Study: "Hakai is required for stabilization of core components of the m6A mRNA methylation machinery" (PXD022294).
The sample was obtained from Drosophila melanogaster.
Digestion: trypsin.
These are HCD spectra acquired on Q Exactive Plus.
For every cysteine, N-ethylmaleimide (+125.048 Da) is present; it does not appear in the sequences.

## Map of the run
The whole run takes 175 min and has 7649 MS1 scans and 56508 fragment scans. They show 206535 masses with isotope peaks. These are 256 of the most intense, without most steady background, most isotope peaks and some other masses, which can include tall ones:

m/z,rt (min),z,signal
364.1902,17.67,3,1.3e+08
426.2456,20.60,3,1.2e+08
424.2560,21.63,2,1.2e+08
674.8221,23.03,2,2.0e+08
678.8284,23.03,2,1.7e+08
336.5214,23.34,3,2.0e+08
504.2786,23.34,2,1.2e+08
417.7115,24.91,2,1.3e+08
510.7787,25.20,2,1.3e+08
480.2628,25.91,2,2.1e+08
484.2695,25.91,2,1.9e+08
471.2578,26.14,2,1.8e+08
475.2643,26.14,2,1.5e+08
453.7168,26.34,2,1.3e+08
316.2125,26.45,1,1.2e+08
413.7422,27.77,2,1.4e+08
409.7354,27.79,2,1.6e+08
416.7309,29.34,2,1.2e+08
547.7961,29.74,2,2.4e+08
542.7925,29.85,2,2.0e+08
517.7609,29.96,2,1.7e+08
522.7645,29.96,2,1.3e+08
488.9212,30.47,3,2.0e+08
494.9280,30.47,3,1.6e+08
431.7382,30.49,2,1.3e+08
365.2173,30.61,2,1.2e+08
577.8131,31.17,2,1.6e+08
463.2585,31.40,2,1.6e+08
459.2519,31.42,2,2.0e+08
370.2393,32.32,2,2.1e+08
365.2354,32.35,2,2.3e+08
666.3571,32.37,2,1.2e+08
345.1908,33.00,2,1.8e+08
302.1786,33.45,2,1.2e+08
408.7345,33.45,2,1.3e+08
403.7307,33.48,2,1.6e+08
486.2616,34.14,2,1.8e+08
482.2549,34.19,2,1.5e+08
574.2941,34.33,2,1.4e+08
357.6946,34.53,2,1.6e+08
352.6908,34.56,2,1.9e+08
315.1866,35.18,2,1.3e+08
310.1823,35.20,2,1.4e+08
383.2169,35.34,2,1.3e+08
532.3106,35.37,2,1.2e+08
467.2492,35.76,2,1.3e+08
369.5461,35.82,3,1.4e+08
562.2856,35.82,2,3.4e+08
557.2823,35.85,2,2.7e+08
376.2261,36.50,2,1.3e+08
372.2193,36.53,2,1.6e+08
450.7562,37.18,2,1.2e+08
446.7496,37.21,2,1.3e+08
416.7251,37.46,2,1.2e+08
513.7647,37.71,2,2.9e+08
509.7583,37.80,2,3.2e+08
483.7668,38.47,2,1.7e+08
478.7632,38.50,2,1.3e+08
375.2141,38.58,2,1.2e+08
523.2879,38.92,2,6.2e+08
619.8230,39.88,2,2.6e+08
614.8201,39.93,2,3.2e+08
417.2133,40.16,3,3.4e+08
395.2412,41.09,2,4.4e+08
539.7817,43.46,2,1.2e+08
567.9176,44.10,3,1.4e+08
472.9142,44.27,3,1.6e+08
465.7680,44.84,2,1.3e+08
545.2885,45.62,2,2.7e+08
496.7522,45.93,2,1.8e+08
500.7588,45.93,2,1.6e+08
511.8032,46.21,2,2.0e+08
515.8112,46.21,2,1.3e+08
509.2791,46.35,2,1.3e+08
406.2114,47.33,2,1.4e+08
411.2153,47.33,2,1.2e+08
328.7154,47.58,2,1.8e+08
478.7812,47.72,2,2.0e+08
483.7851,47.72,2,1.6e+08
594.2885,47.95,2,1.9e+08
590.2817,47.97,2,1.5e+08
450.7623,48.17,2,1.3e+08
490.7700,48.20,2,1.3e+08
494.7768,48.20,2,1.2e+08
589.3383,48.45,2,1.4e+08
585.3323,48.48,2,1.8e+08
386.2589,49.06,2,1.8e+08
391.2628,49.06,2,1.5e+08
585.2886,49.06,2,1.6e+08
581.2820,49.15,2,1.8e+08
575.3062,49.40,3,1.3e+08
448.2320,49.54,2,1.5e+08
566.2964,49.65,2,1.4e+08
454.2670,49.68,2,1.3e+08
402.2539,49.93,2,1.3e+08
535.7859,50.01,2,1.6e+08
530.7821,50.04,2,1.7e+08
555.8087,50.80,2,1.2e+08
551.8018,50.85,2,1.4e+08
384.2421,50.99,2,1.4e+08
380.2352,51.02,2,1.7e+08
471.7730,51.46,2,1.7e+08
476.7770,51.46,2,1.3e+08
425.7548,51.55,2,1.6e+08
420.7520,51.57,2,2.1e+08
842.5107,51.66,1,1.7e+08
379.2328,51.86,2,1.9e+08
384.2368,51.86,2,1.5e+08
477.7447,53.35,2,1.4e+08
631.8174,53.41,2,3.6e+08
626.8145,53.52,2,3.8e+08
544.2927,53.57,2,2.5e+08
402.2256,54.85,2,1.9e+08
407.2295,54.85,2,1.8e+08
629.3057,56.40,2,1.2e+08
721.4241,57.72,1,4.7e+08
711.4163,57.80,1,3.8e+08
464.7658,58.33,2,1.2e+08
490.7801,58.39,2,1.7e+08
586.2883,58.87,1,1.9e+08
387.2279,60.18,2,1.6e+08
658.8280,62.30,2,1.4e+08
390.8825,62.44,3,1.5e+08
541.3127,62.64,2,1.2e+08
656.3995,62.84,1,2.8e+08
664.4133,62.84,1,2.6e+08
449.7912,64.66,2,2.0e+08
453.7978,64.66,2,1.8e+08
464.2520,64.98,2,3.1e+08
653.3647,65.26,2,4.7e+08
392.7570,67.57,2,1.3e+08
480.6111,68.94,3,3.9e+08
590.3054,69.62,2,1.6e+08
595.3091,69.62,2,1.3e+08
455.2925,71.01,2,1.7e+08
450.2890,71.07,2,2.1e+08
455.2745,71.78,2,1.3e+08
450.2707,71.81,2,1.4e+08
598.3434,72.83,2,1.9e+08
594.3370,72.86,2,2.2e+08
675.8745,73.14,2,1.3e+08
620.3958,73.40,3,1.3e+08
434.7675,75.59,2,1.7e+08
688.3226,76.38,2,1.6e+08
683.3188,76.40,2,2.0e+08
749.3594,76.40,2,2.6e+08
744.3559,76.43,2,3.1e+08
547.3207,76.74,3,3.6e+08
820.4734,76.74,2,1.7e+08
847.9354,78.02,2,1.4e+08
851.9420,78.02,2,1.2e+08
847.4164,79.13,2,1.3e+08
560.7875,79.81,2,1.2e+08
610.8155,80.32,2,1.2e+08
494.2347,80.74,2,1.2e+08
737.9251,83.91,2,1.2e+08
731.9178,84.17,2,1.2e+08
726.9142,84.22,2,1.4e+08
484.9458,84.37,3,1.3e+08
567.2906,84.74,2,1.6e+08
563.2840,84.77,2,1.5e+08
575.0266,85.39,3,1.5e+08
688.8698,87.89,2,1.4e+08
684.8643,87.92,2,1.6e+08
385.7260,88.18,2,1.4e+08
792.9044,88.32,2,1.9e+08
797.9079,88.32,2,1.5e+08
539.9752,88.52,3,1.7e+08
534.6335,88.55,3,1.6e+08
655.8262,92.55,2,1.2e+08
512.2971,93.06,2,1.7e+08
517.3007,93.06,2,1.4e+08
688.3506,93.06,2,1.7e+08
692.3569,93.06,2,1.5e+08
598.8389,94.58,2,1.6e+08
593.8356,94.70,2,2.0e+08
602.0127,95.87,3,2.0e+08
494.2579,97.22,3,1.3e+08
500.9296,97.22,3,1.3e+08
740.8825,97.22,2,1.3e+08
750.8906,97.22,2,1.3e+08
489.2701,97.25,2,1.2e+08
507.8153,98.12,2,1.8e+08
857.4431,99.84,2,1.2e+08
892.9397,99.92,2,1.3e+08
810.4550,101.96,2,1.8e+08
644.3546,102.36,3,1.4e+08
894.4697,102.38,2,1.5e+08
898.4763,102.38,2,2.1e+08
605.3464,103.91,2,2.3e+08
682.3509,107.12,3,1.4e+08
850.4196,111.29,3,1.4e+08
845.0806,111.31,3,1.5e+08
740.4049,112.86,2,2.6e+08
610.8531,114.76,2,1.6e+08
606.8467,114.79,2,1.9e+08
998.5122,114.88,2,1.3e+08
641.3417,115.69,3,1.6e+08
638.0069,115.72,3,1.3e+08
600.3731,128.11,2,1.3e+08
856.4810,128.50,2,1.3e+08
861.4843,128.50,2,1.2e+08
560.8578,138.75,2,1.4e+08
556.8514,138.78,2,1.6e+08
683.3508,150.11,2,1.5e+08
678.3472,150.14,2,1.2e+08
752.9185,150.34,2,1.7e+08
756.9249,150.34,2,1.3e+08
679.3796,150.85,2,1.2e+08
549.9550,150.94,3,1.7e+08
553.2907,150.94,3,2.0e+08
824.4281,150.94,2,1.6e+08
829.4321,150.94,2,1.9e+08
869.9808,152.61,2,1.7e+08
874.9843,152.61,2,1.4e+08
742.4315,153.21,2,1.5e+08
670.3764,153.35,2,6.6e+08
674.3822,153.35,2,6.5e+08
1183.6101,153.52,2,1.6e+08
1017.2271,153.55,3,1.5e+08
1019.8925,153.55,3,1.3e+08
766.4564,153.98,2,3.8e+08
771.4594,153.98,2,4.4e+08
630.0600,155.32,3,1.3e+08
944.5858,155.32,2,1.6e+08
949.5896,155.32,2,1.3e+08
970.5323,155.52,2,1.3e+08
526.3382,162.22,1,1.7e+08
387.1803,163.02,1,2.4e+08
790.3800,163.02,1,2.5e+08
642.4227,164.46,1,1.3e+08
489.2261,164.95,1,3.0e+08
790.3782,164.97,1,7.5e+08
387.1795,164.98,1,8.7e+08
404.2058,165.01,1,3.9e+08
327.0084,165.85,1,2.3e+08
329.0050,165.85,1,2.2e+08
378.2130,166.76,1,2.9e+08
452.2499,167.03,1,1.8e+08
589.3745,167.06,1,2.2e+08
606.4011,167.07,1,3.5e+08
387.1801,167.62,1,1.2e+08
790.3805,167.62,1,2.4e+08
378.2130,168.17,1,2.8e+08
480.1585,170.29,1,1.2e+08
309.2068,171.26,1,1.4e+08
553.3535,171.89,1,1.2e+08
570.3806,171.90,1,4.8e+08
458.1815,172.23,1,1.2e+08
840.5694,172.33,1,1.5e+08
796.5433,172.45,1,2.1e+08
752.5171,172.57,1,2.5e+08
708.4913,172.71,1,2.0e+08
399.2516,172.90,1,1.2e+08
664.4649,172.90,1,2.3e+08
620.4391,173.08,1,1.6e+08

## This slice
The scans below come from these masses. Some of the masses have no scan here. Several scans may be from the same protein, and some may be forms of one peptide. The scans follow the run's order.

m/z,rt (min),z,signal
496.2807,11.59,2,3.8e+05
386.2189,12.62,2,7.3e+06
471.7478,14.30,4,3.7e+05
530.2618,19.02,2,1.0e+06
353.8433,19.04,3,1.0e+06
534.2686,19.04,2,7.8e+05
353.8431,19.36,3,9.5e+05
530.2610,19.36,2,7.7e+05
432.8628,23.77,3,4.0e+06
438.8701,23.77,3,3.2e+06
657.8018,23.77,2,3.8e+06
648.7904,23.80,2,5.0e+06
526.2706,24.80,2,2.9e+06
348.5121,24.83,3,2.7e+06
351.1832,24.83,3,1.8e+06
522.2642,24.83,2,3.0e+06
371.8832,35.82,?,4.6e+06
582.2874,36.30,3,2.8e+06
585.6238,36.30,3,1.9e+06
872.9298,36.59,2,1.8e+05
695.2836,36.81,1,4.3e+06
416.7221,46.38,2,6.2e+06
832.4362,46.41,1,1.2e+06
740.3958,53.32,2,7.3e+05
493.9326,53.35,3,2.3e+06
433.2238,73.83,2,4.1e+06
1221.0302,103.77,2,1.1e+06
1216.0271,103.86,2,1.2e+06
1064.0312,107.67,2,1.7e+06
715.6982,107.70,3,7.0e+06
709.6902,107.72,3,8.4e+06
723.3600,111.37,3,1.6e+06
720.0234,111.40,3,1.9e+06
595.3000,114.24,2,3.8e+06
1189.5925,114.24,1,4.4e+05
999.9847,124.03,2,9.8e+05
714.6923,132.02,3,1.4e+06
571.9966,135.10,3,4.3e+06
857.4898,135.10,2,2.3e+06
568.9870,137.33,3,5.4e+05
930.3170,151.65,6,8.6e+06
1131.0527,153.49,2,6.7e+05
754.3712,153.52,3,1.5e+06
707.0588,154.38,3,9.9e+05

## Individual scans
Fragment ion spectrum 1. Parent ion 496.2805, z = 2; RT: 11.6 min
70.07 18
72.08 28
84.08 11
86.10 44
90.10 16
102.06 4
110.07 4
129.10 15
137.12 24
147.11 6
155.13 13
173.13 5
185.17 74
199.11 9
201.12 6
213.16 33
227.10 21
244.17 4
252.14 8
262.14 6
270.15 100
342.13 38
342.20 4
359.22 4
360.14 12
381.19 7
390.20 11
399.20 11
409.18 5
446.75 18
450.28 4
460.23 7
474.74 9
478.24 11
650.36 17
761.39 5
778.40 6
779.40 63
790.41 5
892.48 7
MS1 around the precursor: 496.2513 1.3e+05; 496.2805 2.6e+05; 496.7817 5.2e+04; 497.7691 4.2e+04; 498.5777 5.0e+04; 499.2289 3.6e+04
Proposed sequence: VIEAER[Label:13C(6)15N(4)]EK[Label:13C(6)15N(2)], high, 99%
Ions assigned:
- 72.08: immonium V
- 86.10: immonium L/I
- 102.06: immonium E
- 137.12: y1-H2O
- 155.13: y1
- 185.17: a2
- 213.16: b2
- 342.20: b3
- 390.20: y6++
- 446.75: y7++
- 450.28: y3
- 650.36: y5
- 761.39: y6-H2O
- 779.40: y6
- 892.48: y7

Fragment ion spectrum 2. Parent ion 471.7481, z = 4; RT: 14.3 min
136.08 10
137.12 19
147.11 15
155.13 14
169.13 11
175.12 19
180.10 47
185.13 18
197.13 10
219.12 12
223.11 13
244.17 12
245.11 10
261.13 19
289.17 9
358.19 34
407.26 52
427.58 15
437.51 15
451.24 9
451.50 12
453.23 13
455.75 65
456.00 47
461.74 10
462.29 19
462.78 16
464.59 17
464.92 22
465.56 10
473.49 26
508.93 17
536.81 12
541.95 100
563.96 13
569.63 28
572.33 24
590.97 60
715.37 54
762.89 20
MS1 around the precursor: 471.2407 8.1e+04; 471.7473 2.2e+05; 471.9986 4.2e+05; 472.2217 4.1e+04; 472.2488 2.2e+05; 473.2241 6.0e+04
Proposed sequence: LM[Oxidation]VDEHATKKPGEKER, high, 99%
Ions assigned:
- 175.12: y1
- 197.13: b2-CH4SO
- 261.13: b2
- 358.19: y6++
- 427.58: y11+++
- 455.75: p-CH4SO++++
- 456.00: p-CH4SO++++ iso1
- 508.93: y13+++
- 536.81: y9++
- 541.95: y14+++
- 572.33: y10++
- 590.97: y15+++
- 715.37: y6
- 762.89: y13++

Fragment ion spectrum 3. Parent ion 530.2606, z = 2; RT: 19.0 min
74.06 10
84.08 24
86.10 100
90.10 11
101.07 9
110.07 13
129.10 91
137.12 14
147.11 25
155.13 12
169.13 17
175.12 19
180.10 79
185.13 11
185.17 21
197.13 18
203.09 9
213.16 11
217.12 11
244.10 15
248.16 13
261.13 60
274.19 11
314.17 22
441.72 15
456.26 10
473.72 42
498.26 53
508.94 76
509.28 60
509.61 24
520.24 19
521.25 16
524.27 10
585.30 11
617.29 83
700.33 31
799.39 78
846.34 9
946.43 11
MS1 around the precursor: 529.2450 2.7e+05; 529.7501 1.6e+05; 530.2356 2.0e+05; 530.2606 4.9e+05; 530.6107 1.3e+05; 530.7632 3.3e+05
Proposed sequence: LM[Oxidation]VDEHATK, high, 99%
Ions assigned:
- 74.06: immonium T
- 84.08: immonium K-NH3
- 86.10: immonium L/I
- 110.07: immonium H
- 129.10: y1-H2O
- 147.11: y1
- 197.13: b2-CH4SO
- 248.16: y2
- 261.13: b2
- 441.72: y8-CH4SO++
- 456.26: y4
- 473.72: y8++
- 498.26: p-CH4SO++
- 521.25: p-H2O++
- 585.30: y5
- 700.33: y6
- 799.39: y7
- 946.43: y8

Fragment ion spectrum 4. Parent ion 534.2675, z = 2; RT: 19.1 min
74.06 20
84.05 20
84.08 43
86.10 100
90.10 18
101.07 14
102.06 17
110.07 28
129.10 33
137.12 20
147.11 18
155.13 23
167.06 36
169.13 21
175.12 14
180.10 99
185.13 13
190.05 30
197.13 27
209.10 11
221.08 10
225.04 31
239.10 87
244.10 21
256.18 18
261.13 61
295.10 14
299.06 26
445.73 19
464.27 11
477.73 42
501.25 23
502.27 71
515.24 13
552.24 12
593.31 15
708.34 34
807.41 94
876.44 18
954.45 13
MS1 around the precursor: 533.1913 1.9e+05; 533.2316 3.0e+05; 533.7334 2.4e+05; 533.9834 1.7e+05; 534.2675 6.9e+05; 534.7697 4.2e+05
Relative to scan 3, this peptide measures about 8.01 Da heavier. Recurring here: scan 3's b2. Shifted by that mass: that scan's y1 to 155.13, y2 to 256.18, y4 to 464.27, y5 to 593.31, y6 to 708.34.
Proposed sequence: LM[Oxidation]VDEHATK[Label:13C(6)15N(2)], high, 99%
Ions assigned:
- 74.06: immonium T
- 84.05: immonium E-H2O
- 86.10: immonium L/I
- 102.06: immonium E
- 110.07: immonium H
- 137.12: y1-H2O
- 155.13: y1
- 197.13: b2-CH4SO
- 256.18: y2
- 261.13: b2
- 445.73: y8-CH4SO++
- 464.27: y4
- 477.73: y8++
- 502.27: p-CH4SO++
- 593.31: y5
- 708.34: y6
- 807.41: y7
- 954.45: y8

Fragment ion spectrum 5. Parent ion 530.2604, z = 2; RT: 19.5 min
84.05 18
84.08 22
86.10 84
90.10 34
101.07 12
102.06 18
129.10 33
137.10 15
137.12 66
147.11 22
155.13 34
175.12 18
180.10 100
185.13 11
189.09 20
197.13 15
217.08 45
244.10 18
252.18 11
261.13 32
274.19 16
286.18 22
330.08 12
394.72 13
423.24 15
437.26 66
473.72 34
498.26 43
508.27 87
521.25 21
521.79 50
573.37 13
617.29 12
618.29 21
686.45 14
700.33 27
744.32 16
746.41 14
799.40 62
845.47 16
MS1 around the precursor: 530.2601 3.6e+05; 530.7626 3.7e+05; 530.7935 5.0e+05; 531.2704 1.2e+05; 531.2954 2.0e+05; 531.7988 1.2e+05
The same precursor as scan 3 and at about the same time. Recurring here: that scan's b2, y1, y6, y7 and y8++.
Proposed sequence: LM[Oxidation]VDEHATK, high, 99%
Ions assigned:
- 84.05: immonium E-H2O
- 84.08: immonium K-NH3
- 86.10: immonium L/I
- 102.06: immonium E
- 129.10: y1-H2O
- 147.11: y1
- 197.13: b2-CH4SO
- 261.13: b2
- 473.72: y8++
- 498.26: p-CH4SO++
- 521.25: p-H2O++
- 700.33: y6
- 799.40: y7

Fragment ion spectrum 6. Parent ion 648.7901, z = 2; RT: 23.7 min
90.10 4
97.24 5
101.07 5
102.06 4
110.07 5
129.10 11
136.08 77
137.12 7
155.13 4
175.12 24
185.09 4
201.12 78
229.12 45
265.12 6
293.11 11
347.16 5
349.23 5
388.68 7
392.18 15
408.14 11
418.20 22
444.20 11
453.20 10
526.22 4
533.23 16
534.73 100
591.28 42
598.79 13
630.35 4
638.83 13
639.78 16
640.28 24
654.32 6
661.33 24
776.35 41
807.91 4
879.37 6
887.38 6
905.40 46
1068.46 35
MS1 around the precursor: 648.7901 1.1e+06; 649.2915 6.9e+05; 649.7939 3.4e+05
Proposed sequence: DLYEDKDNER, high, 99%
Ions assigned:
- 102.06: immonium E
- 136.08: immonium Y
- 175.12: y1
- 201.12: a2
- 229.12: b2
- 265.12: YE-CO internal
- 293.11: YE internal
- 388.68: y6++
- 392.18: b3
- 408.14: YED internal
- 418.20: y3
- 444.20: y7-H2O++
- 453.20: y7++
- 526.22: y8-NH3++
- 533.23: y4
- 534.73: y8++
- 591.28: y9++
- 639.78: p-H2O++
- 640.28: p-NH3++
- 661.33: y5
- 776.35: y6
- 879.37: b7
- 887.38: y7-H2O
- 905.40: y7
- 1068.46: y8

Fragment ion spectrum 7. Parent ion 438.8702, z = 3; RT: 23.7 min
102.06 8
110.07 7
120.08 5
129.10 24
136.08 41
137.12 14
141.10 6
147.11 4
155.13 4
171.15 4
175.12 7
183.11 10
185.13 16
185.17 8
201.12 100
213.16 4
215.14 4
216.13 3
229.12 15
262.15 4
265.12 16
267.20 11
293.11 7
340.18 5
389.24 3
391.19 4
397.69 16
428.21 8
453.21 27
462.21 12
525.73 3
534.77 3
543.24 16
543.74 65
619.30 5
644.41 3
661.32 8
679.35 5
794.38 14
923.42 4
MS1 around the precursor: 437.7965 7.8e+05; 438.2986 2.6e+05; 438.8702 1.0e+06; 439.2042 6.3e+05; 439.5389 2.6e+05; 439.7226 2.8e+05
Against scan 6, this peptide measures about 18.02 Da heavier. Shared peaks include that scan's b2. Shifted by that mass, divided by the ion's charge: scan 6's y5 to 679.35, y6 to 794.38, y6++ to 397.69, y7 to 923.42, y7++ to 462.21.
Proposed sequence: DLYEDK[Label:13C(6)15N(2)]DNER[Label:13C(6)15N(4)], high, 99%
Ions assigned:
- 102.06: immonium E
- 136.08: immonium Y
- 185.13: y1
- 201.12: a2
- 229.12: b2
- 265.12: YE-CO internal
- 293.11: YE internal
- 340.18: y5++
- 397.69: y6++
- 428.21: y3
- 453.21: y7-H2O++
- 462.21: y7++
- 543.24: y4
- 543.74: y8++
- 679.35: y5
- 794.38: y6
- 923.42: y7

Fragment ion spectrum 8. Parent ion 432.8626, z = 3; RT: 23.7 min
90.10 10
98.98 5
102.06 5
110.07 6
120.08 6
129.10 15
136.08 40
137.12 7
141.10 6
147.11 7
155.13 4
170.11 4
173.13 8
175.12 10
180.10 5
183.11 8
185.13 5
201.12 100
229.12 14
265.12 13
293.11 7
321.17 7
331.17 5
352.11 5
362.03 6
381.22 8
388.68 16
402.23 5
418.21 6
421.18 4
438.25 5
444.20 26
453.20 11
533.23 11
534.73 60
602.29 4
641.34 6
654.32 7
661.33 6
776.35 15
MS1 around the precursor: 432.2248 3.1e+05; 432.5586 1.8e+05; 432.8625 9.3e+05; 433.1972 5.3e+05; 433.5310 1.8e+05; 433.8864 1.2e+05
The same neutral mass as scan 6, in a different charge state and at about the same time. The peaks in common include that scan's y1, y3, y4, y5, y6, y6++, y7++ and y8++.
Proposed sequence: DLYEDKDNER, high, 99%
Ions assigned:
- 102.06: immonium E
- 136.08: immonium Y
- 175.12: y1
- 201.12: a2
- 229.12: b2
- 265.12: YE-CO internal
- 293.11: YE internal
- 331.17: y5++
- 388.68: y6++
- 418.21: y3
- 444.20: y7-H2O++
- 453.20: y7++
- 533.23: y4
- 534.73: y8++
- 661.33: y5
- 776.35: y6

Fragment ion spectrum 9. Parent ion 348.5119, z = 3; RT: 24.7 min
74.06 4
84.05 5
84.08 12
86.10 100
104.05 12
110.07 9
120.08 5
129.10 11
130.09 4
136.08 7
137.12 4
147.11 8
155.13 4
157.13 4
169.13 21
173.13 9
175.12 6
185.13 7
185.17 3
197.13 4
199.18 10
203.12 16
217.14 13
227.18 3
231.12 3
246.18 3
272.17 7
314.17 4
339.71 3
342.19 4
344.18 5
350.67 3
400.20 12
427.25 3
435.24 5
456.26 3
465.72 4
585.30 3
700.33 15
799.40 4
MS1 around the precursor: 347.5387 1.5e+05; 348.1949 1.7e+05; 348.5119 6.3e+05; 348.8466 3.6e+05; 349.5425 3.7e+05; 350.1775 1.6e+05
Against scan 5, the neutral mass is about 15.99 Da lighter. The peaks in common include scan 5's y1, y6 and y7. Shifted by that mass, divided by the ion's charge: scan 5's y8++ to 465.72.
Proposed sequence: LMVDEHATK, high, 99%
Ions assigned:
- 74.06: y1++
- 84.05: immonium E-H2O
- 84.08: immonium K-NH3
- 86.10: immonium L/I
- 104.05: immonium M
- 110.07: immonium H
- 129.10: y1-H2O
- 130.09: y1-NH3
- 147.11: y1
- 203.12: MV-CO internal
- 217.14: a2
- 231.12: MV internal
- 350.67: y6++
- 400.20: y7++
- 456.26: y4
- 465.72: y8++
- 585.30: y5
- 700.33: y6
- 799.40: y7

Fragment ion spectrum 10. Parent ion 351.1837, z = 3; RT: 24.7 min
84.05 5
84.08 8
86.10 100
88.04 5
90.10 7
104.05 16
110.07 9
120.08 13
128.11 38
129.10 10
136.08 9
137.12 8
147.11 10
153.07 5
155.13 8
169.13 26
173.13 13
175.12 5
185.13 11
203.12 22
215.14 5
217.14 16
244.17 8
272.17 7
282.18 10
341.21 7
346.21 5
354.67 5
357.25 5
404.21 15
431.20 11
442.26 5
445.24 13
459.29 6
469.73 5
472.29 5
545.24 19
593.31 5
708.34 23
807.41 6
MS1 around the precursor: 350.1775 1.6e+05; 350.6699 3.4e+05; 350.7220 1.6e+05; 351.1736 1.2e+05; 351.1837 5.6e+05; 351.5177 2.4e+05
Compared with scan 9, this peptide measures about 8.02 Da heavier. Shifted by that mass, divided by the ion's charge: scan 9's y1 to 155.13, y5 to 593.31, y6 to 708.34, y6++ to 354.67, y7 to 807.41.
Proposed sequence: LMVDEHATK[Label:13C(6)15N(2)], high, 99%
Ions assigned:
- 84.05: immonium E-H2O
- 86.10: immonium L/I
- 88.04: immonium D
- 104.05: immonium M
- 110.07: immonium H
- 137.12: y1-H2O
- 155.13: y1
- 217.14: a2
- 354.67: y6++
- 404.21: y7++
- 469.73: y8++
- 593.31: y5
- 708.34: y6
- 807.41: y7

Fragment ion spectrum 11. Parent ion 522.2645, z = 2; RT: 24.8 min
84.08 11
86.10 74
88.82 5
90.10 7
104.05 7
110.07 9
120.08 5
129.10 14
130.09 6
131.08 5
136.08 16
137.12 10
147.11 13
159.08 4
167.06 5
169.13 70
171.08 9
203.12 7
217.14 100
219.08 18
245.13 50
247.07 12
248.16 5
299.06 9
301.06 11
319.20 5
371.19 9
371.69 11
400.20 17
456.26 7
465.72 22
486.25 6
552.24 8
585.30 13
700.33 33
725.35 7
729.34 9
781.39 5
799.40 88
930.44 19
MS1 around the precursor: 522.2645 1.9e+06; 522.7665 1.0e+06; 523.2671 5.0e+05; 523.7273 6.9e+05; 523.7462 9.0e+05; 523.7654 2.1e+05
The same neutral mass as scan 9, in a different charge state and at about the same time. The peaks in common include scan 9's y1, y4, y5, y6, y7, y7++ and y8++.
Proposed sequence: LMVDEHATK, high, 99%
Ions assigned:
- 84.08: immonium K-NH3
- 86.10: immonium L/I
- 104.05: immonium M
- 110.07: immonium H
- 129.10: y1-H2O
- 130.09: y1-NH3
- 147.11: y1
- 217.14: a2
- 245.13: b2
- 248.16: y2
- 319.20: y3
- 400.20: y7++
- 456.26: y4
- 465.72: y8++
- 585.30: y5
- 700.33: y6
- 781.39: y7-H2O
- 799.40: y7
- 930.44: y8

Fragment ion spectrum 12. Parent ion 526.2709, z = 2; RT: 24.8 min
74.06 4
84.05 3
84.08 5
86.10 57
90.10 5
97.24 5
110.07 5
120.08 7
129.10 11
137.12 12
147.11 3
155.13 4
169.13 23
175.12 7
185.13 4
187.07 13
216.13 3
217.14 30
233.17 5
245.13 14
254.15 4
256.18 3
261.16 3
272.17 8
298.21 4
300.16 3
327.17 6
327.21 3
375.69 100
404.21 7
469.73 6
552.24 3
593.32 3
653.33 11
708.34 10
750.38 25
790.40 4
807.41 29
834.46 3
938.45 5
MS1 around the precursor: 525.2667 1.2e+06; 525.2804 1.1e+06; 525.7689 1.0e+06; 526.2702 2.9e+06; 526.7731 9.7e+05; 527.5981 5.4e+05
The same neutral mass as scan 10, in a different charge state and at about the same time. Shared peaks include scan 10's y1, y5, y6, y7, y7++ and y8++.
Proposed sequence: LMVDEHATK[Label:13C(6)15N(2)], high, 99%
Ions assigned:
- 74.06: immonium T
- 84.05: immonium E-H2O
- 86.10: immonium L/I
- 110.07: immonium H
- 137.12: y1-H2O
- 155.13: y1
- 217.14: a2
- 245.13: b2
- 256.18: y2
- 327.21: y3
- 404.21: y7++
- 469.73: y8++
- 593.32: y5
- 708.34: y6
- 807.41: y7
- 938.45: y8

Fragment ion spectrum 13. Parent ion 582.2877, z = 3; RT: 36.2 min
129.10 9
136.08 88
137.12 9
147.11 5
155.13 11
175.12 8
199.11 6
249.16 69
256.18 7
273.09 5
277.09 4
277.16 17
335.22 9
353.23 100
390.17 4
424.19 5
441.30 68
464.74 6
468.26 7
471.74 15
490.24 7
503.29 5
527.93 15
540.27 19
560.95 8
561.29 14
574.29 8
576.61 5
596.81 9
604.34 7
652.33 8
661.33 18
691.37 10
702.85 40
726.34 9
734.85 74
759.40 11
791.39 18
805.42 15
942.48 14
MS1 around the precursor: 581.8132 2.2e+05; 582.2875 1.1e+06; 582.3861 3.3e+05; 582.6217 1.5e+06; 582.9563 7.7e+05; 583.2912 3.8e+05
Proposed sequence: YLM[Oxidation]ELHHNSTSQLR, high, 99%
Ions assigned:
- 136.08: immonium Y
- 175.12: y1
- 249.16: a2
- 277.09: M[Oxidation]E internal
- 277.16: b2
- 390.17: LM[Oxidation]E internal
- 424.19: b3
- 471.74: y8++
- 490.24: y12+++
- 503.29: y4
- 527.93: y13+++
- 540.27: y9++
- 560.95: p-CH4SO+++
- 561.29: p-CH4SO+++ iso1
- 576.61: p-NH3+++
- 596.81: y10++
- 604.34: y5
- 652.33: y11-H2O++
- 661.33: y11++
- 691.37: y6
- 702.85: y12-CH4SO++
- 726.34: y12-NH3++
- 734.85: y12++
- 759.40: y13-CH4SO++
- 791.39: y13++
- 805.42: y7
- 942.48: y8

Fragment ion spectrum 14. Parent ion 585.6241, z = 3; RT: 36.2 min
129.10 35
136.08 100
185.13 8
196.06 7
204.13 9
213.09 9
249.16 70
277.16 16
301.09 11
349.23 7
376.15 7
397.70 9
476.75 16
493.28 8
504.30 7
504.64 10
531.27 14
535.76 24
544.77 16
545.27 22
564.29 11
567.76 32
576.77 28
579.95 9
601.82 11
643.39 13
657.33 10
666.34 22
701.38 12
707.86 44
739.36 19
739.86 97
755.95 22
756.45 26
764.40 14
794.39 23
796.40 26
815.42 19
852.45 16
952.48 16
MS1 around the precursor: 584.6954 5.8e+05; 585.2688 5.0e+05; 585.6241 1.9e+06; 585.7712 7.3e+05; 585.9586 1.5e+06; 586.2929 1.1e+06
Against scan 13, the neutral mass is about 10.01 Da heavier. Recurring here: that scan's b2. Moved by the same mass, divided by the ion's charge: scan 13's y1 to 185.13, y6 to 701.38, y7 to 815.42, y8 to 952.48, y8++ to 476.75.
Proposed sequence: YLM[Oxidation]ELHHNSTSQLR[Label:13C(6)15N(4)], high, 99%
Ions assigned:
- 136.08: immonium Y
- 185.13: y1
- 249.16: a2
- 277.16: b2
- 476.75: y8++
- 531.27: y13+++
- 545.27: y9++
- 564.29: p-CH4SO+++
- 579.95: p-NH3+++
- 601.82: y10++
- 657.33: y11-H2O++
- 666.34: y11++
- 701.38: y6
- 707.86: y12-CH4SO++
- 739.86: y12++
- 764.40: y13-CH4SO++
- 796.40: y13++
- 815.42: y7
- 952.48: y8

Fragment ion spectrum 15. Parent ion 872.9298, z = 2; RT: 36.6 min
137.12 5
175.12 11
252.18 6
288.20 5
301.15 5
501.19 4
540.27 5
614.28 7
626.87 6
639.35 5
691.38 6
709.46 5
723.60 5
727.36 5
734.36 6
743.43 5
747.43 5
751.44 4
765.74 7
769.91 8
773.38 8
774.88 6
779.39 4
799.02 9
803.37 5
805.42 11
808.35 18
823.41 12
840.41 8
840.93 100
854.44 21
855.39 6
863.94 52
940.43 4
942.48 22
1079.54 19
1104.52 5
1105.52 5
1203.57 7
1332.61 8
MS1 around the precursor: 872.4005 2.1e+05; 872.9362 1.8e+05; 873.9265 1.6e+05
Same neutral mass as scan 13, at another charge and at about the same time. Shared peaks include scan 13's y1, y6, y7, y8 and y9++.
Proposed sequence: YLM[Oxidation]ELHHNSTSQLR, fairly high, 90%
Ions assigned:
- 175.12: y1
- 288.20: y2
- 540.27: y9++
- 691.38: y6
- 803.37: b6
- 805.42: y7
- 840.93: p-CH4SO++
- 940.43: b7
- 942.48: y8
- 1079.54: y9

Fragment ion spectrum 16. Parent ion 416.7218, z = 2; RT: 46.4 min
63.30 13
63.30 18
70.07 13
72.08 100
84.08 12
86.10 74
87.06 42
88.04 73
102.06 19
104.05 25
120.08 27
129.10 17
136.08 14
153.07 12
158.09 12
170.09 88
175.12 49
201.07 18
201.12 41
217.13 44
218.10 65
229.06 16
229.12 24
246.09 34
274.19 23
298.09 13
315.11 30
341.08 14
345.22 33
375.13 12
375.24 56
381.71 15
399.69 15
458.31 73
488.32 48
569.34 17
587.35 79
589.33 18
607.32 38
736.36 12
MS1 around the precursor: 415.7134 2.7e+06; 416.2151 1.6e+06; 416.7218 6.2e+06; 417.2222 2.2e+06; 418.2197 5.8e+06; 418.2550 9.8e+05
Proposed sequence: NMELAVR, fairly high, 85%; something else, very low, 15%
Ions assigned:
- 72.08: immonium V
- 86.10: immonium L/I
- 87.06: a1
- 102.06: immonium E
- 104.05: immonium M
- 158.09: y1-NH3
- 175.12: y1
- 218.10: a2
- 229.06: b2-NH3
- 246.09: b2
- 274.19: y2
- 345.22: y3
- 375.13: b3
- 458.31: y4
- 569.34: y5-H2O
- 587.35: y5

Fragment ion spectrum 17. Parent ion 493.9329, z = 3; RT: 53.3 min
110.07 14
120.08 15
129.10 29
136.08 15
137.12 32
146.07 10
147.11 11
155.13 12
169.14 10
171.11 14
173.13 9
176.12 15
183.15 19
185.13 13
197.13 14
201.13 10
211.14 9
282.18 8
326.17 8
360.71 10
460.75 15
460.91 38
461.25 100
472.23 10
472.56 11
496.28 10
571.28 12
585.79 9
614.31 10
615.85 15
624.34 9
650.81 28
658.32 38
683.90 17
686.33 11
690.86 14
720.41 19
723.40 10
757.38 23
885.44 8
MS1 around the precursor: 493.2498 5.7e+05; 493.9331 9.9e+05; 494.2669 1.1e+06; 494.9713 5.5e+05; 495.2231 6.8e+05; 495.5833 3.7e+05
Proposed sequence: VPIDGIQVSGHTEK, high, 99%
Ions assigned:
- 110.07: immonium H
- 129.10: y1-H2O
- 147.11: y1
- 169.14: a2
- 197.13: b2
- 326.17: PID internal
- 460.91: y13+++
- 496.28: PIDGI internal
- 571.28: y5
- 585.79: y11++
- 624.34: PIDGIQ internal
- 658.32: y6
- 690.86: y13++
- 723.40: b7
- 757.38: y7
- 885.44: y8

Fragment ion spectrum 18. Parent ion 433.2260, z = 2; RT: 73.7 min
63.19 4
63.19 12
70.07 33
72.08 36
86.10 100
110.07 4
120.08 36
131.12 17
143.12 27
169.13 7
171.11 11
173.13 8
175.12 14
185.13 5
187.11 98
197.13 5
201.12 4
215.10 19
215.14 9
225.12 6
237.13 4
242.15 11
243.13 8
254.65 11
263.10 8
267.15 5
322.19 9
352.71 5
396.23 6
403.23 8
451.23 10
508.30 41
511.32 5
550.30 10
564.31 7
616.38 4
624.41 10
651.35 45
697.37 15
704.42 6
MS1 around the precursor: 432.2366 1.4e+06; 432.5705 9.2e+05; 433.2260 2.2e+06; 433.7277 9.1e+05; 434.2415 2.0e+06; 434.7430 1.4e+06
Proposed sequence: DVSLEFR, fairly high, 85%; something else, very low, 15%
Ions assigned:
- 72.08: immonium V
- 86.10: immonium L/I
- 120.08: immonium F
- 173.13: SL-CO internal
- 175.12: y1
- 187.11: a2
- 201.12: SL internal
- 215.10: b2
- 215.14: LE-CO internal
- 225.12: LE-H2O internal
- 243.13: LE internal
- 322.19: y2
- 451.23: y3
- 564.31: y4
- 651.35: y5

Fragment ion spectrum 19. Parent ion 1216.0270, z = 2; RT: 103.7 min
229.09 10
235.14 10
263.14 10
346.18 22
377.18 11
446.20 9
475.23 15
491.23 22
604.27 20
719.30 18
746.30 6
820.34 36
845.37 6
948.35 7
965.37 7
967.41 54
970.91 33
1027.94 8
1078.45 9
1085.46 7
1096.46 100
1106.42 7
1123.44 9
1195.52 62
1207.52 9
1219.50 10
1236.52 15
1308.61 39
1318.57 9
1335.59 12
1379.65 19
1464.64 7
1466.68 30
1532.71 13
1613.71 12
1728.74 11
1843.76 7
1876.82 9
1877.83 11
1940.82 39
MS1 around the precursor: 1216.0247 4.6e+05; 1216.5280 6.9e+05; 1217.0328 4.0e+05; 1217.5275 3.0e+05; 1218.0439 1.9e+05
Proposed sequence: VYNNPDDM[Oxidation]SALVEFTDEEGGGR, high, 99%
Ions assigned:
- 229.09: NN internal
- 235.14: a2
- 263.14: b2
- 346.18: y4
- 377.18: b3
- 475.23: y5
- 491.23: b4
- 604.27: y6
- 719.30: y7
- 820.34: y8
- 948.35: b8-NH3
- 965.37: b8
- 967.41: y9
- 970.91: y18++
- 1027.94: y19++
- 1078.45: y10-H2O
- 1096.46: y10
- 1106.42: b10-NH3
- 1123.44: b10
- 1195.52: y11
- 1219.50: b11-NH3
- 1236.52: b11
- 1308.61: y12
- 1318.57: b12-NH3
- 1335.59: b12
- 1379.65: y13
- 1464.64: b13
- 1466.68: y14
- 1613.71: y15
- 1728.74: y16
- 1843.76: y17
- 1876.82: y18-CH4SO
- 1877.83: y18-CH4SO iso1
- 1940.82: y18

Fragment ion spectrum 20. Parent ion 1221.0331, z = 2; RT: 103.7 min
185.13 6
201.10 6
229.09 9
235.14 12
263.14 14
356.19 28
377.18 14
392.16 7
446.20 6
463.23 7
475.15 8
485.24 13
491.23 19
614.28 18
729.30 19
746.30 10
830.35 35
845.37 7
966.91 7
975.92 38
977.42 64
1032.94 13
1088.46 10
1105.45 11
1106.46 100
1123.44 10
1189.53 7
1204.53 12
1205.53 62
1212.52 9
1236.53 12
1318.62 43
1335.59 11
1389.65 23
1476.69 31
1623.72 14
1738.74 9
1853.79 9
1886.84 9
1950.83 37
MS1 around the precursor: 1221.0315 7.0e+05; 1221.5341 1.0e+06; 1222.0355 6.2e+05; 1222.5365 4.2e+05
Relative to scan 19, the neutral mass is about 10.01 Da heavier. Recurring here: that scan's b2, b3, b4, b10, b11 and b12. Moved by the same mass: that scan's y4 to 356.19, y5 to 485.24, y6 to 614.28, y7 to 729.30, y8 to 830.35.
Proposed sequence: VYNNPDDM[Oxidation]SALVEFTDEEGGGR[Label:13C(6)15N(4)], high, 99%
Ions assigned:
- 185.13: y1
- 201.10: NN-CO internal
- 229.09: NN internal
- 235.14: a2
- 263.14: b2
- 356.19: y4
- 377.18: b3
- 392.16: YNN internal
- 463.23: a4
- 475.15: PDDM[Oxidation] internal
- 485.24: y5
- 491.23: b4
- 614.28: y6
- 729.30: y7
- 830.35: y8
- 966.91: y18-H2O++
- 975.92: y18++
- 977.42: y9
- 1032.94: y19++
- 1088.46: y10-H2O
- 1106.46: y10
- 1123.44: b10
- 1205.53: y11
- 1212.52: p-NH3++
- 1236.53: b11
- 1318.62: y12
- 1335.59: b12
- 1389.65: y13
- 1476.69: y14
- 1623.72: y15
- 1738.74: y16
- 1853.79: y17
- 1886.84: y18-CH4SO
- 1950.83: y18

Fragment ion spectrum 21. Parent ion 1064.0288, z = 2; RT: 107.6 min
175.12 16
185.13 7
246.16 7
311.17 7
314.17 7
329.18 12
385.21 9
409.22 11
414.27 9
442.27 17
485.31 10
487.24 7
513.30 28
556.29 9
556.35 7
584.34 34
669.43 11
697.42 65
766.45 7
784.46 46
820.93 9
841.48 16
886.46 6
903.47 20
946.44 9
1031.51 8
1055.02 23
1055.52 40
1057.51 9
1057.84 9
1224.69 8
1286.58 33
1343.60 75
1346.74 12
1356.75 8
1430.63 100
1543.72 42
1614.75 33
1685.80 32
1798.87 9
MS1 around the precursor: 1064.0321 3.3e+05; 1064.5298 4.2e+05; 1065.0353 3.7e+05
Proposed sequence: KAEIAALSGPNEFNEFYAR, high, 99%
Ions assigned:
- 175.12: y1
- 185.13: IA internal
- 246.16: y2
- 311.17: b3-H2O
- 314.17: AEI internal
- 329.18: b3
- 385.21: AEIA internal
- 409.22: y3
- 414.27: a4
- 442.27: b4
- 485.31: a5
- 513.30: b5
- 556.29: y4
- 556.35: a6
- 584.34: b6
- 669.43: a7
- 697.42: b7
- 766.45: b8-H2O
- 784.46: b8
- 841.48: b9
- 946.44: y7
- 1055.02: p-H2O++
- 1055.52: p-NH3++
- 1286.58: y10
- 1343.60: y11
- 1430.63: y12
- 1543.72: y13
- 1614.75: y14
- 1685.80: y15
- 1798.87: y16

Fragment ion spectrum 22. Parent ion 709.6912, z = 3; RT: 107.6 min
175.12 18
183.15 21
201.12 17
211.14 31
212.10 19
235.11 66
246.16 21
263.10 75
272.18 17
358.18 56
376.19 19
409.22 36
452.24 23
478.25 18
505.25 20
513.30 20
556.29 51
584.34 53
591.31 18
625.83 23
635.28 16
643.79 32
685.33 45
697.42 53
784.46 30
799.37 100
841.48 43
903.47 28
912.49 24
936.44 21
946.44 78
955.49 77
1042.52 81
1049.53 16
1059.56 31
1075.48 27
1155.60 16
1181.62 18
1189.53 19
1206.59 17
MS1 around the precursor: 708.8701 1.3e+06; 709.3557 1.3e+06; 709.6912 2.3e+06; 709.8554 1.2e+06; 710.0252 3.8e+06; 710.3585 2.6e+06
The same neutral mass as scan 21, in a different charge state and at about the same time. Recurring here: that scan's b7, b8, b9, y1, y2, y3, y4 and y7.
Proposed sequence: KAEIAALSGPNEFNEFYAR, high, 99%
Ions assigned:
- 175.12: y1
- 201.12: LS internal
- 212.10: PN internal
- 235.11: YA internal
- 246.16: y2
- 409.22: y3
- 513.30: b5
- 556.29: y4
- 584.34: b6
- 591.31: b12++
- 635.28: y10-NH3++
- 643.79: y10++
- 685.33: y5
- 697.42: b7
- 784.46: b8
- 799.37: y6
- 841.48: b9
- 946.44: y7
- 1075.48: y8
- 1181.62: b12
- 1189.53: y9

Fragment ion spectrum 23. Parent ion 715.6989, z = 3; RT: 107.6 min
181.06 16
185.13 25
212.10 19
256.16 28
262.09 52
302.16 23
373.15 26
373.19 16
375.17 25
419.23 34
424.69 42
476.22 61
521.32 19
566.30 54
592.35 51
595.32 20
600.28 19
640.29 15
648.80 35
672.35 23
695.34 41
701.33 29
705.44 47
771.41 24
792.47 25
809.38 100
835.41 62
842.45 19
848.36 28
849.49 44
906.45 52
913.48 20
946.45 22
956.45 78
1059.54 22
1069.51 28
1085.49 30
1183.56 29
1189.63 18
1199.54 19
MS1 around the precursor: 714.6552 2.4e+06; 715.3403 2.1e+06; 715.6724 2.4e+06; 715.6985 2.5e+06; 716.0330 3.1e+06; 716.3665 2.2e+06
Proposed sequence: K[Label:13C(6)15N(2)]AEIAALSGPNEFNEFYAR[Label:13C(6)15N(4)], high, 99%
Ions assigned:
- 185.13: y1
- 212.10: PN internal
- 256.16: y2
- 419.23: y3
- 521.32: b5
- 566.30: y4
- 592.35: b6
- 595.32: b12++
- 640.29: y10-NH3++
- 648.80: y10++
- 695.34: y5
- 705.44: b7
- 792.47: b8
- 809.38: y6
- 849.49: b9
- 956.45: y7
- 1085.49: y8
- 1189.63: b12
- 1199.54: y9

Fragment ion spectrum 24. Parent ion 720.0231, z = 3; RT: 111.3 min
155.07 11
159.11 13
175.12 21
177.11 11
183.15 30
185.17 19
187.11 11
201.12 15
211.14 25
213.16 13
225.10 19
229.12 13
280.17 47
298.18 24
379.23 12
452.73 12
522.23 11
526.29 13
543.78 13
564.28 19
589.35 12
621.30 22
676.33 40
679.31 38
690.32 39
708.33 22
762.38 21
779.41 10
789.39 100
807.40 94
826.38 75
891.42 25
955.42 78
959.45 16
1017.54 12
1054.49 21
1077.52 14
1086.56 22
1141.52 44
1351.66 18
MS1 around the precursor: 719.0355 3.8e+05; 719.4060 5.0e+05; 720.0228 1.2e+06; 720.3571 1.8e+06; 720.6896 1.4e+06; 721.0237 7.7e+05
Proposed sequence: SHPAEVSVPLSVEFDEM[Oxidation]IR, high, 99%
Ions assigned:
- 159.11: VS-CO internal
- 175.12: y1
- 183.15: PL-CO internal
- 187.11: VS internal
- 201.12: LS internal
- 211.14: PL internal
- 225.10: b2
- 229.12: EV internal
- 280.17: PLS-H2O internal
- 298.18: PLS internal
- 452.73: b9++
- 522.23: b5
- 526.29: PLSVE internal
- 543.78: b11-H2O++
- 564.28: y4
- 621.30: b6
- 676.33: y11++
- 679.31: y5
- 690.32: b7-H2O
- 708.33: b7
- 762.38: y6-CH4SO
- 779.41: a8
- 789.39: b8-H2O
- 807.40: b8
- 826.38: y6
- 891.42: y7-CH4SO
- 955.42: y7
- 1017.54: b10
- 1054.49: y8
- 1077.52: y9-CH4SO
- 1086.56: b11-H2O
- 1141.52: y9
- 1351.66: y11

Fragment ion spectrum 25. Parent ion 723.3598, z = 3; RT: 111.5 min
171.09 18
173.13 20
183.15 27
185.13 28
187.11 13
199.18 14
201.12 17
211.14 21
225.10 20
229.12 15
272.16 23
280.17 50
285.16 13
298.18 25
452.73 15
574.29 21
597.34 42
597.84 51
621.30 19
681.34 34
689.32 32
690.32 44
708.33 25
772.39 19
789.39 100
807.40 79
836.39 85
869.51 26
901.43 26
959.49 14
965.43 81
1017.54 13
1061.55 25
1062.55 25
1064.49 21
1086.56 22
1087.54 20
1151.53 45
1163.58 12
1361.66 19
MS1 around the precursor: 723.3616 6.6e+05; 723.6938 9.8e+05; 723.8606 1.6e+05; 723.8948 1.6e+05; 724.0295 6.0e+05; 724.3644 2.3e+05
Relative to scan 24, the neutral mass is about 10.01 Da heavier. The peaks in common include that scan's b2, b6, b7, b8, b9++ and b10. Shifted by that mass: that scan's y1 to 185.13, y4 to 574.29, y5 to 689.32, y6 to 836.39, y7 to 965.43.
Proposed sequence: SHPAEVSVPLSVEFDEM[Oxidation]IR[Label:13C(6)15N(4)], high, 99%
Ions assigned:
- 173.13: LS-CO internal
- 183.15: PL-CO internal
- 185.13: y1
- 187.11: VS internal
- 201.12: LS internal
- 211.14: PL internal
- 225.10: b2
- 229.12: EV internal
- 280.17: PLS-H2O internal
- 298.18: PLS internal
- 452.73: b9++
- 574.29: y4
- 621.30: b6
- 681.34: y11++
- 689.32: y5
- 690.32: b7-H2O
- 708.33: b7
- 772.39: y6-CH4SO
- 789.39: b8-H2O
- 807.40: b8
- 836.39: y6
- 901.43: y7-CH4SO
- 965.43: y7
- 1017.54: b10
- 1064.49: y8
- 1086.56: b11-H2O
- 1151.53: y9
- 1361.66: y11

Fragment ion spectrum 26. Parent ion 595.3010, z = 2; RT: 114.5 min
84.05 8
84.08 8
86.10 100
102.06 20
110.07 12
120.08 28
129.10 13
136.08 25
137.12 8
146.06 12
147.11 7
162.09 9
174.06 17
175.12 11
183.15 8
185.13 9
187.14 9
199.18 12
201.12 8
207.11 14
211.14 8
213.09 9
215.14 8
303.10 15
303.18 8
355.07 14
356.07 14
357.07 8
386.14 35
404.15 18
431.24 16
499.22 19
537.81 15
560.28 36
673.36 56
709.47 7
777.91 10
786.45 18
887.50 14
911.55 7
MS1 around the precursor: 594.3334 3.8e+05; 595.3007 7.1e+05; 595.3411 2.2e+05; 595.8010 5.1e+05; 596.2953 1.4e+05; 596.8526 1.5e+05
Proposed sequence: [Acetyl]-METLLEQQR, high, 99%
Ions assigned:
- 84.05: immonium E-H2O
- 86.10: immonium L/I
- 102.06: immonium E
- 146.06: a1
- 174.06: b1
- 175.12: y1
- 187.14: TL-CO internal
- 215.14: TL internal
- 303.10: b2
- 303.18: y2
- 386.14: b3-H2O
- 404.15: b3
- 431.24: y3
- 499.22: b4-H2O
- 560.28: y4
- 673.36: y5
- 786.45: y6
- 887.50: y7

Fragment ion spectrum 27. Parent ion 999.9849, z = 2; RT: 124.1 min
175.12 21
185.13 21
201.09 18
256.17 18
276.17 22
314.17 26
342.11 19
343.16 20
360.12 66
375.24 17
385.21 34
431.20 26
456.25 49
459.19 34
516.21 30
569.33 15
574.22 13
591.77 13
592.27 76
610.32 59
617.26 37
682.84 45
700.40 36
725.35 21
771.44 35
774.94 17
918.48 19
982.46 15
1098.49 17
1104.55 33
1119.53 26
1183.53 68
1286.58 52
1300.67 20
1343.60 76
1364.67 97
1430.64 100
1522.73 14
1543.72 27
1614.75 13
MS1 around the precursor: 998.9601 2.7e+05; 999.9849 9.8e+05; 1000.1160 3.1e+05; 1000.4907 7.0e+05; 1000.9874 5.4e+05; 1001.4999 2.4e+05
Compared with scan 21, this peptide measures about 128.09 Da lighter. Shared peaks include that scan's y1, y10, y11, y12, y13 and y14. Moved by the same mass: scan 21's b4 to 314.17 (b3 here), b5 to 385.21 (b4 here), b6 to 456.25 (b5 here), b7 to 569.33 (b6 here).
Proposed sequence: AEIAALSGPNEFNEFYAR, fairly high, 90%
Ions assigned:
- 175.12: y1
- 201.09: b2
- 256.17: IAA internal
- 314.17: b3
- 385.21: b4
- 456.25: b5
- 569.33: b6
- 1286.58: y10
- 1343.60: y11
- 1430.64: y12
- 1543.72: y13
- 1614.75: y14

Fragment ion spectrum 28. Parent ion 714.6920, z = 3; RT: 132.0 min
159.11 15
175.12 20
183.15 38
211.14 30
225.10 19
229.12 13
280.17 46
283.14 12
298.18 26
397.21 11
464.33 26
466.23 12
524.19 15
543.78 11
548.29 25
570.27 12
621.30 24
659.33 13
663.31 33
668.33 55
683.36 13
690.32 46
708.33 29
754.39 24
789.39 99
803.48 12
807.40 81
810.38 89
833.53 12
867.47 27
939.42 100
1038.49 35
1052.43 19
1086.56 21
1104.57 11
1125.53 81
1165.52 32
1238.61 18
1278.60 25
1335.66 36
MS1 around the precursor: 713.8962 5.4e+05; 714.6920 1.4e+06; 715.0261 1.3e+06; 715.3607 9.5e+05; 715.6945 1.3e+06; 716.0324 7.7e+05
Against scan 24, this peptide measures about 15.99 Da lighter. Shared peaks include that scan's b2, b6, b7, b8 and y1. Shifted by that mass: scan 24's y4 to 548.29, y5 to 663.31, y6 to 810.38, y7 to 939.42, y8 to 1038.49.
Proposed sequence: SHPAEVSVPLSVEFDEMIR, high, 99%
Ions assigned:
- 175.12: y1
- 183.15: PL-CO internal
- 211.14: PL internal
- 225.10: b2
- 229.12: EV internal
- 280.17: PLS-H2O internal
- 298.18: PLS internal
- 397.21: PAEV internal
- 543.78: b11-H2O++
- 548.29: y4
- 621.30: b6
- 659.33: y11-H2O++
- 663.31: y5
- 668.33: y11++
- 690.32: b7-H2O
- 708.33: b7
- 789.39: b8-H2O
- 807.40: b8
- 810.38: y6
- 939.42: y7
- 1038.49: y8
- 1086.56: b11-H2O
- 1104.57: b11
- 1125.53: y9
- 1238.61: y10
- 1335.66: y11

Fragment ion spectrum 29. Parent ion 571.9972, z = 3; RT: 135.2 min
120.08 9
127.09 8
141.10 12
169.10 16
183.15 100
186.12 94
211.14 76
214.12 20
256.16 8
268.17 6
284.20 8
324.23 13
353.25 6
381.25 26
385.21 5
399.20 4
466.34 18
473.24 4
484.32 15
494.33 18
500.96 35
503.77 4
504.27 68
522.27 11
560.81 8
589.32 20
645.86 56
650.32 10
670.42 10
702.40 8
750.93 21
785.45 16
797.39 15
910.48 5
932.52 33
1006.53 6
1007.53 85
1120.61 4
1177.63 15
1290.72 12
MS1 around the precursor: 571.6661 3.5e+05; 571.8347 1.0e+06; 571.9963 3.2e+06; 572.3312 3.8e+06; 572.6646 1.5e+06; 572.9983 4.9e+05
Proposed sequence: NVPILGLPLFQHEAR[Label:13C(6)15N(4)], high, 99%
Ions assigned:
- 120.08: immonium F
- 183.15: PI-CO internal
- 186.12: a2
- 211.14: PI internal
- 214.12: b2
- 256.16: y2
- 268.17: GLP internal
- 284.20: ILG internal
- 324.23: PIL internal
- 381.25: PILG internal
- 385.21: y3
- 399.20: y6++
- 494.33: PILGL internal
- 500.96: y13+++
- 504.27: y8++
- 522.27: y4
- 560.81: y9++
- 589.32: y10++
- 645.86: y11++
- 650.32: y5
- 702.40: y12++
- 750.93: y13++
- 797.39: y6
- 910.48: y7
- 1007.53: y8
- 1120.61: y9
- 1177.63: y10
- 1290.72: y11

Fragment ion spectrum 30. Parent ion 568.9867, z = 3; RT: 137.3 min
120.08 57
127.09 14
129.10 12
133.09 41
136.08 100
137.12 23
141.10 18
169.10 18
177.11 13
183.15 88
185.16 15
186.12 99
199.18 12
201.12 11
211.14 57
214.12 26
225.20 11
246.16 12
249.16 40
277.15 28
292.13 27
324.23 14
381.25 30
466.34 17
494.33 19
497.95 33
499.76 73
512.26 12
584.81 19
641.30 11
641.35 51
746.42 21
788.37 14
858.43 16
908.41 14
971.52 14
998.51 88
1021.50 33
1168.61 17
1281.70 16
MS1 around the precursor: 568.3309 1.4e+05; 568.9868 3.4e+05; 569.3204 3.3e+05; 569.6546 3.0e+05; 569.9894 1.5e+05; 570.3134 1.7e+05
Relative to scan 29, the neutral mass is about 9.03 Da lighter. The peaks in common include that scan's b2. Shifted by that mass, divided by the ion's charge: scan 29's y5 to 641.30, y6 to 788.37, y8 to 998.51, y8++ to 499.76, y10 to 1168.61.
Proposed sequence: NVPILGLPLFQ[Deamidated]HEAR, high, 99%
Ions assigned:
- 120.08: immonium F
- 183.15: PI-CO internal
- 186.12: a2
- 211.14: PI internal
- 214.12: b2
- 246.16: y2
- 324.23: PIL internal
- 381.25: PILG internal
- 494.33: PILGL internal
- 497.95: y13+++
- 499.76: y8++
- 512.26: y4
- 584.81: y10++
- 641.30: y5
- 641.35: y11++
- 746.42: y13++
- 788.37: y6
- 998.51: y8
- 1168.61: y10
- 1281.70: y11

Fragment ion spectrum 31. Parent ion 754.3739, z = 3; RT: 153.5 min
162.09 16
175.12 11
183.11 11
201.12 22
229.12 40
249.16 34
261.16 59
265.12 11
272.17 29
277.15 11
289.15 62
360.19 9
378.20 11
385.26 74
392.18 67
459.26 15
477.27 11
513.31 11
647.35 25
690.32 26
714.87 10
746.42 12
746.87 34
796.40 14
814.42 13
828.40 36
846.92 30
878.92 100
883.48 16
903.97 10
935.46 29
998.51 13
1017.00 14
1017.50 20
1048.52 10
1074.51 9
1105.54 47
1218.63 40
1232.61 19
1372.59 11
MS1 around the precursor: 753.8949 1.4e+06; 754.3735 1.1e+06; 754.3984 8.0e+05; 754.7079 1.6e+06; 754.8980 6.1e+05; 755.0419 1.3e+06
Proposed sequence: LDYITYLM[Oxidation]SFDHVFDIPR, high, 99%
Ions assigned:
- 175.12: y1
- 201.12: a2
- 229.12: b2
- 249.16: YI-CO internal
- 265.12: TY internal
- 272.17: y2
- 277.15: YI internal
- 360.19: YIT-H2O internal
- 378.20: YIT internal
- 385.26: y3
- 392.18: b3
- 647.35: y5
- 690.32: y11++
- 714.87: y12-CH4SO++
- 746.42: y6
- 746.87: y12++
- 796.40: y13-CH4SO++
- 828.40: y13++
- 846.92: y14-CH4SO++
- 878.92: y14++
- 883.48: y7
- 935.46: y15++
- 998.51: y8
- 1017.00: y16++
- 1017.50: y16++ iso1
- 1074.51: y17++
- 1232.61: y10

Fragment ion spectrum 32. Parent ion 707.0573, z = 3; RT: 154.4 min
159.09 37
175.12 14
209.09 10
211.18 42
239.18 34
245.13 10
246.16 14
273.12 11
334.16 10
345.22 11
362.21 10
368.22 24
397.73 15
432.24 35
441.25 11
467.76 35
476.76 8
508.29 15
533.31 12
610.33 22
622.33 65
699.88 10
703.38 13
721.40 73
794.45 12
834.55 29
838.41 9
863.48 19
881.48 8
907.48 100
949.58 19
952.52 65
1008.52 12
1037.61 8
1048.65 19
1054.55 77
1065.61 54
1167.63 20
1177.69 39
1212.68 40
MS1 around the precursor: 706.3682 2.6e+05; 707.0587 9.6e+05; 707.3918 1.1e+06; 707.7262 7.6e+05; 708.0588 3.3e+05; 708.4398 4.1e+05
Proposed sequence: DRPLGALASALFWVNYVAR, high, 99%
Ions assigned:
- 159.09: immonium W
- 175.12: y1
- 246.16: y2
- 334.16: FW internal
- 345.22: y3
- 362.21: b7++
- 397.73: b8++
- 432.24: b9-H2O++
- 441.25: b9++
- 467.76: b10-H2O++
- 476.76: b10++
- 508.29: y4
- 533.31: b11++
- 610.33: b6
- 622.33: y5
- 699.88: b13++
- 721.40: y6
- 794.45: b8
- 863.48: b9-H2O
- 881.48: b9
- 907.48: y7
- 952.52: b10
- 1037.61: a11
- 1054.55: y8
- 1065.61: b11
- 1167.63: y9
- 1212.68: b12

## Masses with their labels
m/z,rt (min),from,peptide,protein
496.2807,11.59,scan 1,VIEAER[Label:13C(6)15N(4)]EK[Label:13C(6)15N(2)],uzip
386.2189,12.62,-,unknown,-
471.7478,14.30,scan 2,LM[Oxidation]VDEHATKKPGEKER,noi
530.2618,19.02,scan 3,LM[Oxidation]VDEHATK,noi
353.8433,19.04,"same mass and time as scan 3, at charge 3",LM[Oxidation]VDEHATK,noi
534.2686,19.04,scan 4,LM[Oxidation]VDEHATK[Label:13C(6)15N(2)],noi
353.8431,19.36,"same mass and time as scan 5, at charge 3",LM[Oxidation]VDEHATK,noi
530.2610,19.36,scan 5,LM[Oxidation]VDEHATK,noi
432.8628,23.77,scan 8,DLYEDKDNER,noi
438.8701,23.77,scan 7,DLYEDK[Label:13C(6)15N(2)]DNER[Label:13C(6)15N(4)],noi
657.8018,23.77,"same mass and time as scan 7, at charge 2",DLYEDK[Label:13C(6)15N(2)]DNER[Label:13C(6)15N(4)],noi
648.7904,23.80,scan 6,DLYEDKDNER,noi
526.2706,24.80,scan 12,LMVDEHATK[Label:13C(6)15N(2)],noi
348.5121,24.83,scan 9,LMVDEHATK,noi
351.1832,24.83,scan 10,LMVDEHATK[Label:13C(6)15N(2)],noi
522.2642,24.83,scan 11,LMVDEHATK,noi
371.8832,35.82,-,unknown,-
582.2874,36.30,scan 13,YLM[Oxidation]ELHHNSTSQLR,noi
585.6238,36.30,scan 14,YLM[Oxidation]ELHHNSTSQLR[Label:13C(6)15N(4)],noi
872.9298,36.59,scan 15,YLM[Oxidation]ELHHNSTSQLR,noi
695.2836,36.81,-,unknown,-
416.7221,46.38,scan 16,NMELAVR,Ugt317A1
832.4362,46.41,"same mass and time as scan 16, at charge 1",NMELAVR,Ugt317A1
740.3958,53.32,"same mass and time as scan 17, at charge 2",VPIDGIQVSGHTEK,uzip
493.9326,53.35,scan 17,VPIDGIQVSGHTEK,uzip
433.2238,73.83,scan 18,DVSLEFR,Ugt317A1
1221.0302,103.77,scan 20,VYNNPDDM[Oxidation]SALVEFTDEEGGGR[Label:13C(6)15N(4)],noi
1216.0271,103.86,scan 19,VYNNPDDM[Oxidation]SALVEFTDEEGGGR,noi
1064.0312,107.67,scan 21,KAEIAALSGPNEFNEFYAR,noi
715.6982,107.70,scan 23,K[Label:13C(6)15N(2)]AEIAALSGPNEFNEFYAR[Label:13C(6)15N(4)],noi
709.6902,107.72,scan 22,KAEIAALSGPNEFNEFYAR,noi
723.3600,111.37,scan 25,SHPAEVSVPLSVEFDEM[Oxidation]IR[Label:13C(6)15N(4)],noi
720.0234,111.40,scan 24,SHPAEVSVPLSVEFDEM[Oxidation]IR,noi
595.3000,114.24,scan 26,[Acetyl]-METLLEQQR,noi
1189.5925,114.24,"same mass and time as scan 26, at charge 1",[Acetyl]-METLLEQQR,noi
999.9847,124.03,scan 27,AEIAALSGPNEFNEFYAR,noi
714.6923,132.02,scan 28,SHPAEVSVPLSVEFDEMIR,noi
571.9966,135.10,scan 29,NVPILGLPLFQHEAR[Label:13C(6)15N(4)],Ugt317A1
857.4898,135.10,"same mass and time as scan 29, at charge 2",NVPILGLPLFQHEAR[Label:13C(6)15N(4)],Ugt317A1
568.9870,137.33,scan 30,NVPILGLPLFQ[Deamidated]HEAR,Ugt317A1
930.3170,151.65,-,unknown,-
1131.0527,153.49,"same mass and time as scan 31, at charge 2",LDYITYLM[Oxidation]SFDHVFDIPR,noi
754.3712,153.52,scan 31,LDYITYLM[Oxidation]SFDHVFDIPR,noi
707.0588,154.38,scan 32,DRPLGALASALFWVNYVAR,Ugt317A1

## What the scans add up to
- Scans 1 and 17: 2 peptides of Protein unzipped (uzip, P10379). These scans cover residues 85-98 and 192-199 of its 488 residues.
- Scans 2, 3, 4, 5, 6, 7, 8, 9, 10, 11, 12, 13, 14, 15, 19, 20, 21, 22, 23, 24, 25, 26, 27, 28 and 31: 10 peptides of Splicing factor 3A subunit 3 (noi, O46106). These scans cover residues 1-9, 21-36, 45-87, 97-137 and 157-174 of its 503 residues.
- Scans 16, 18, 29, 30 and 32: 4 peptides of RE07815p (Ugt317A1, Q9W228). These scans cover residues 385-406 and 442-467 of its 529 residues.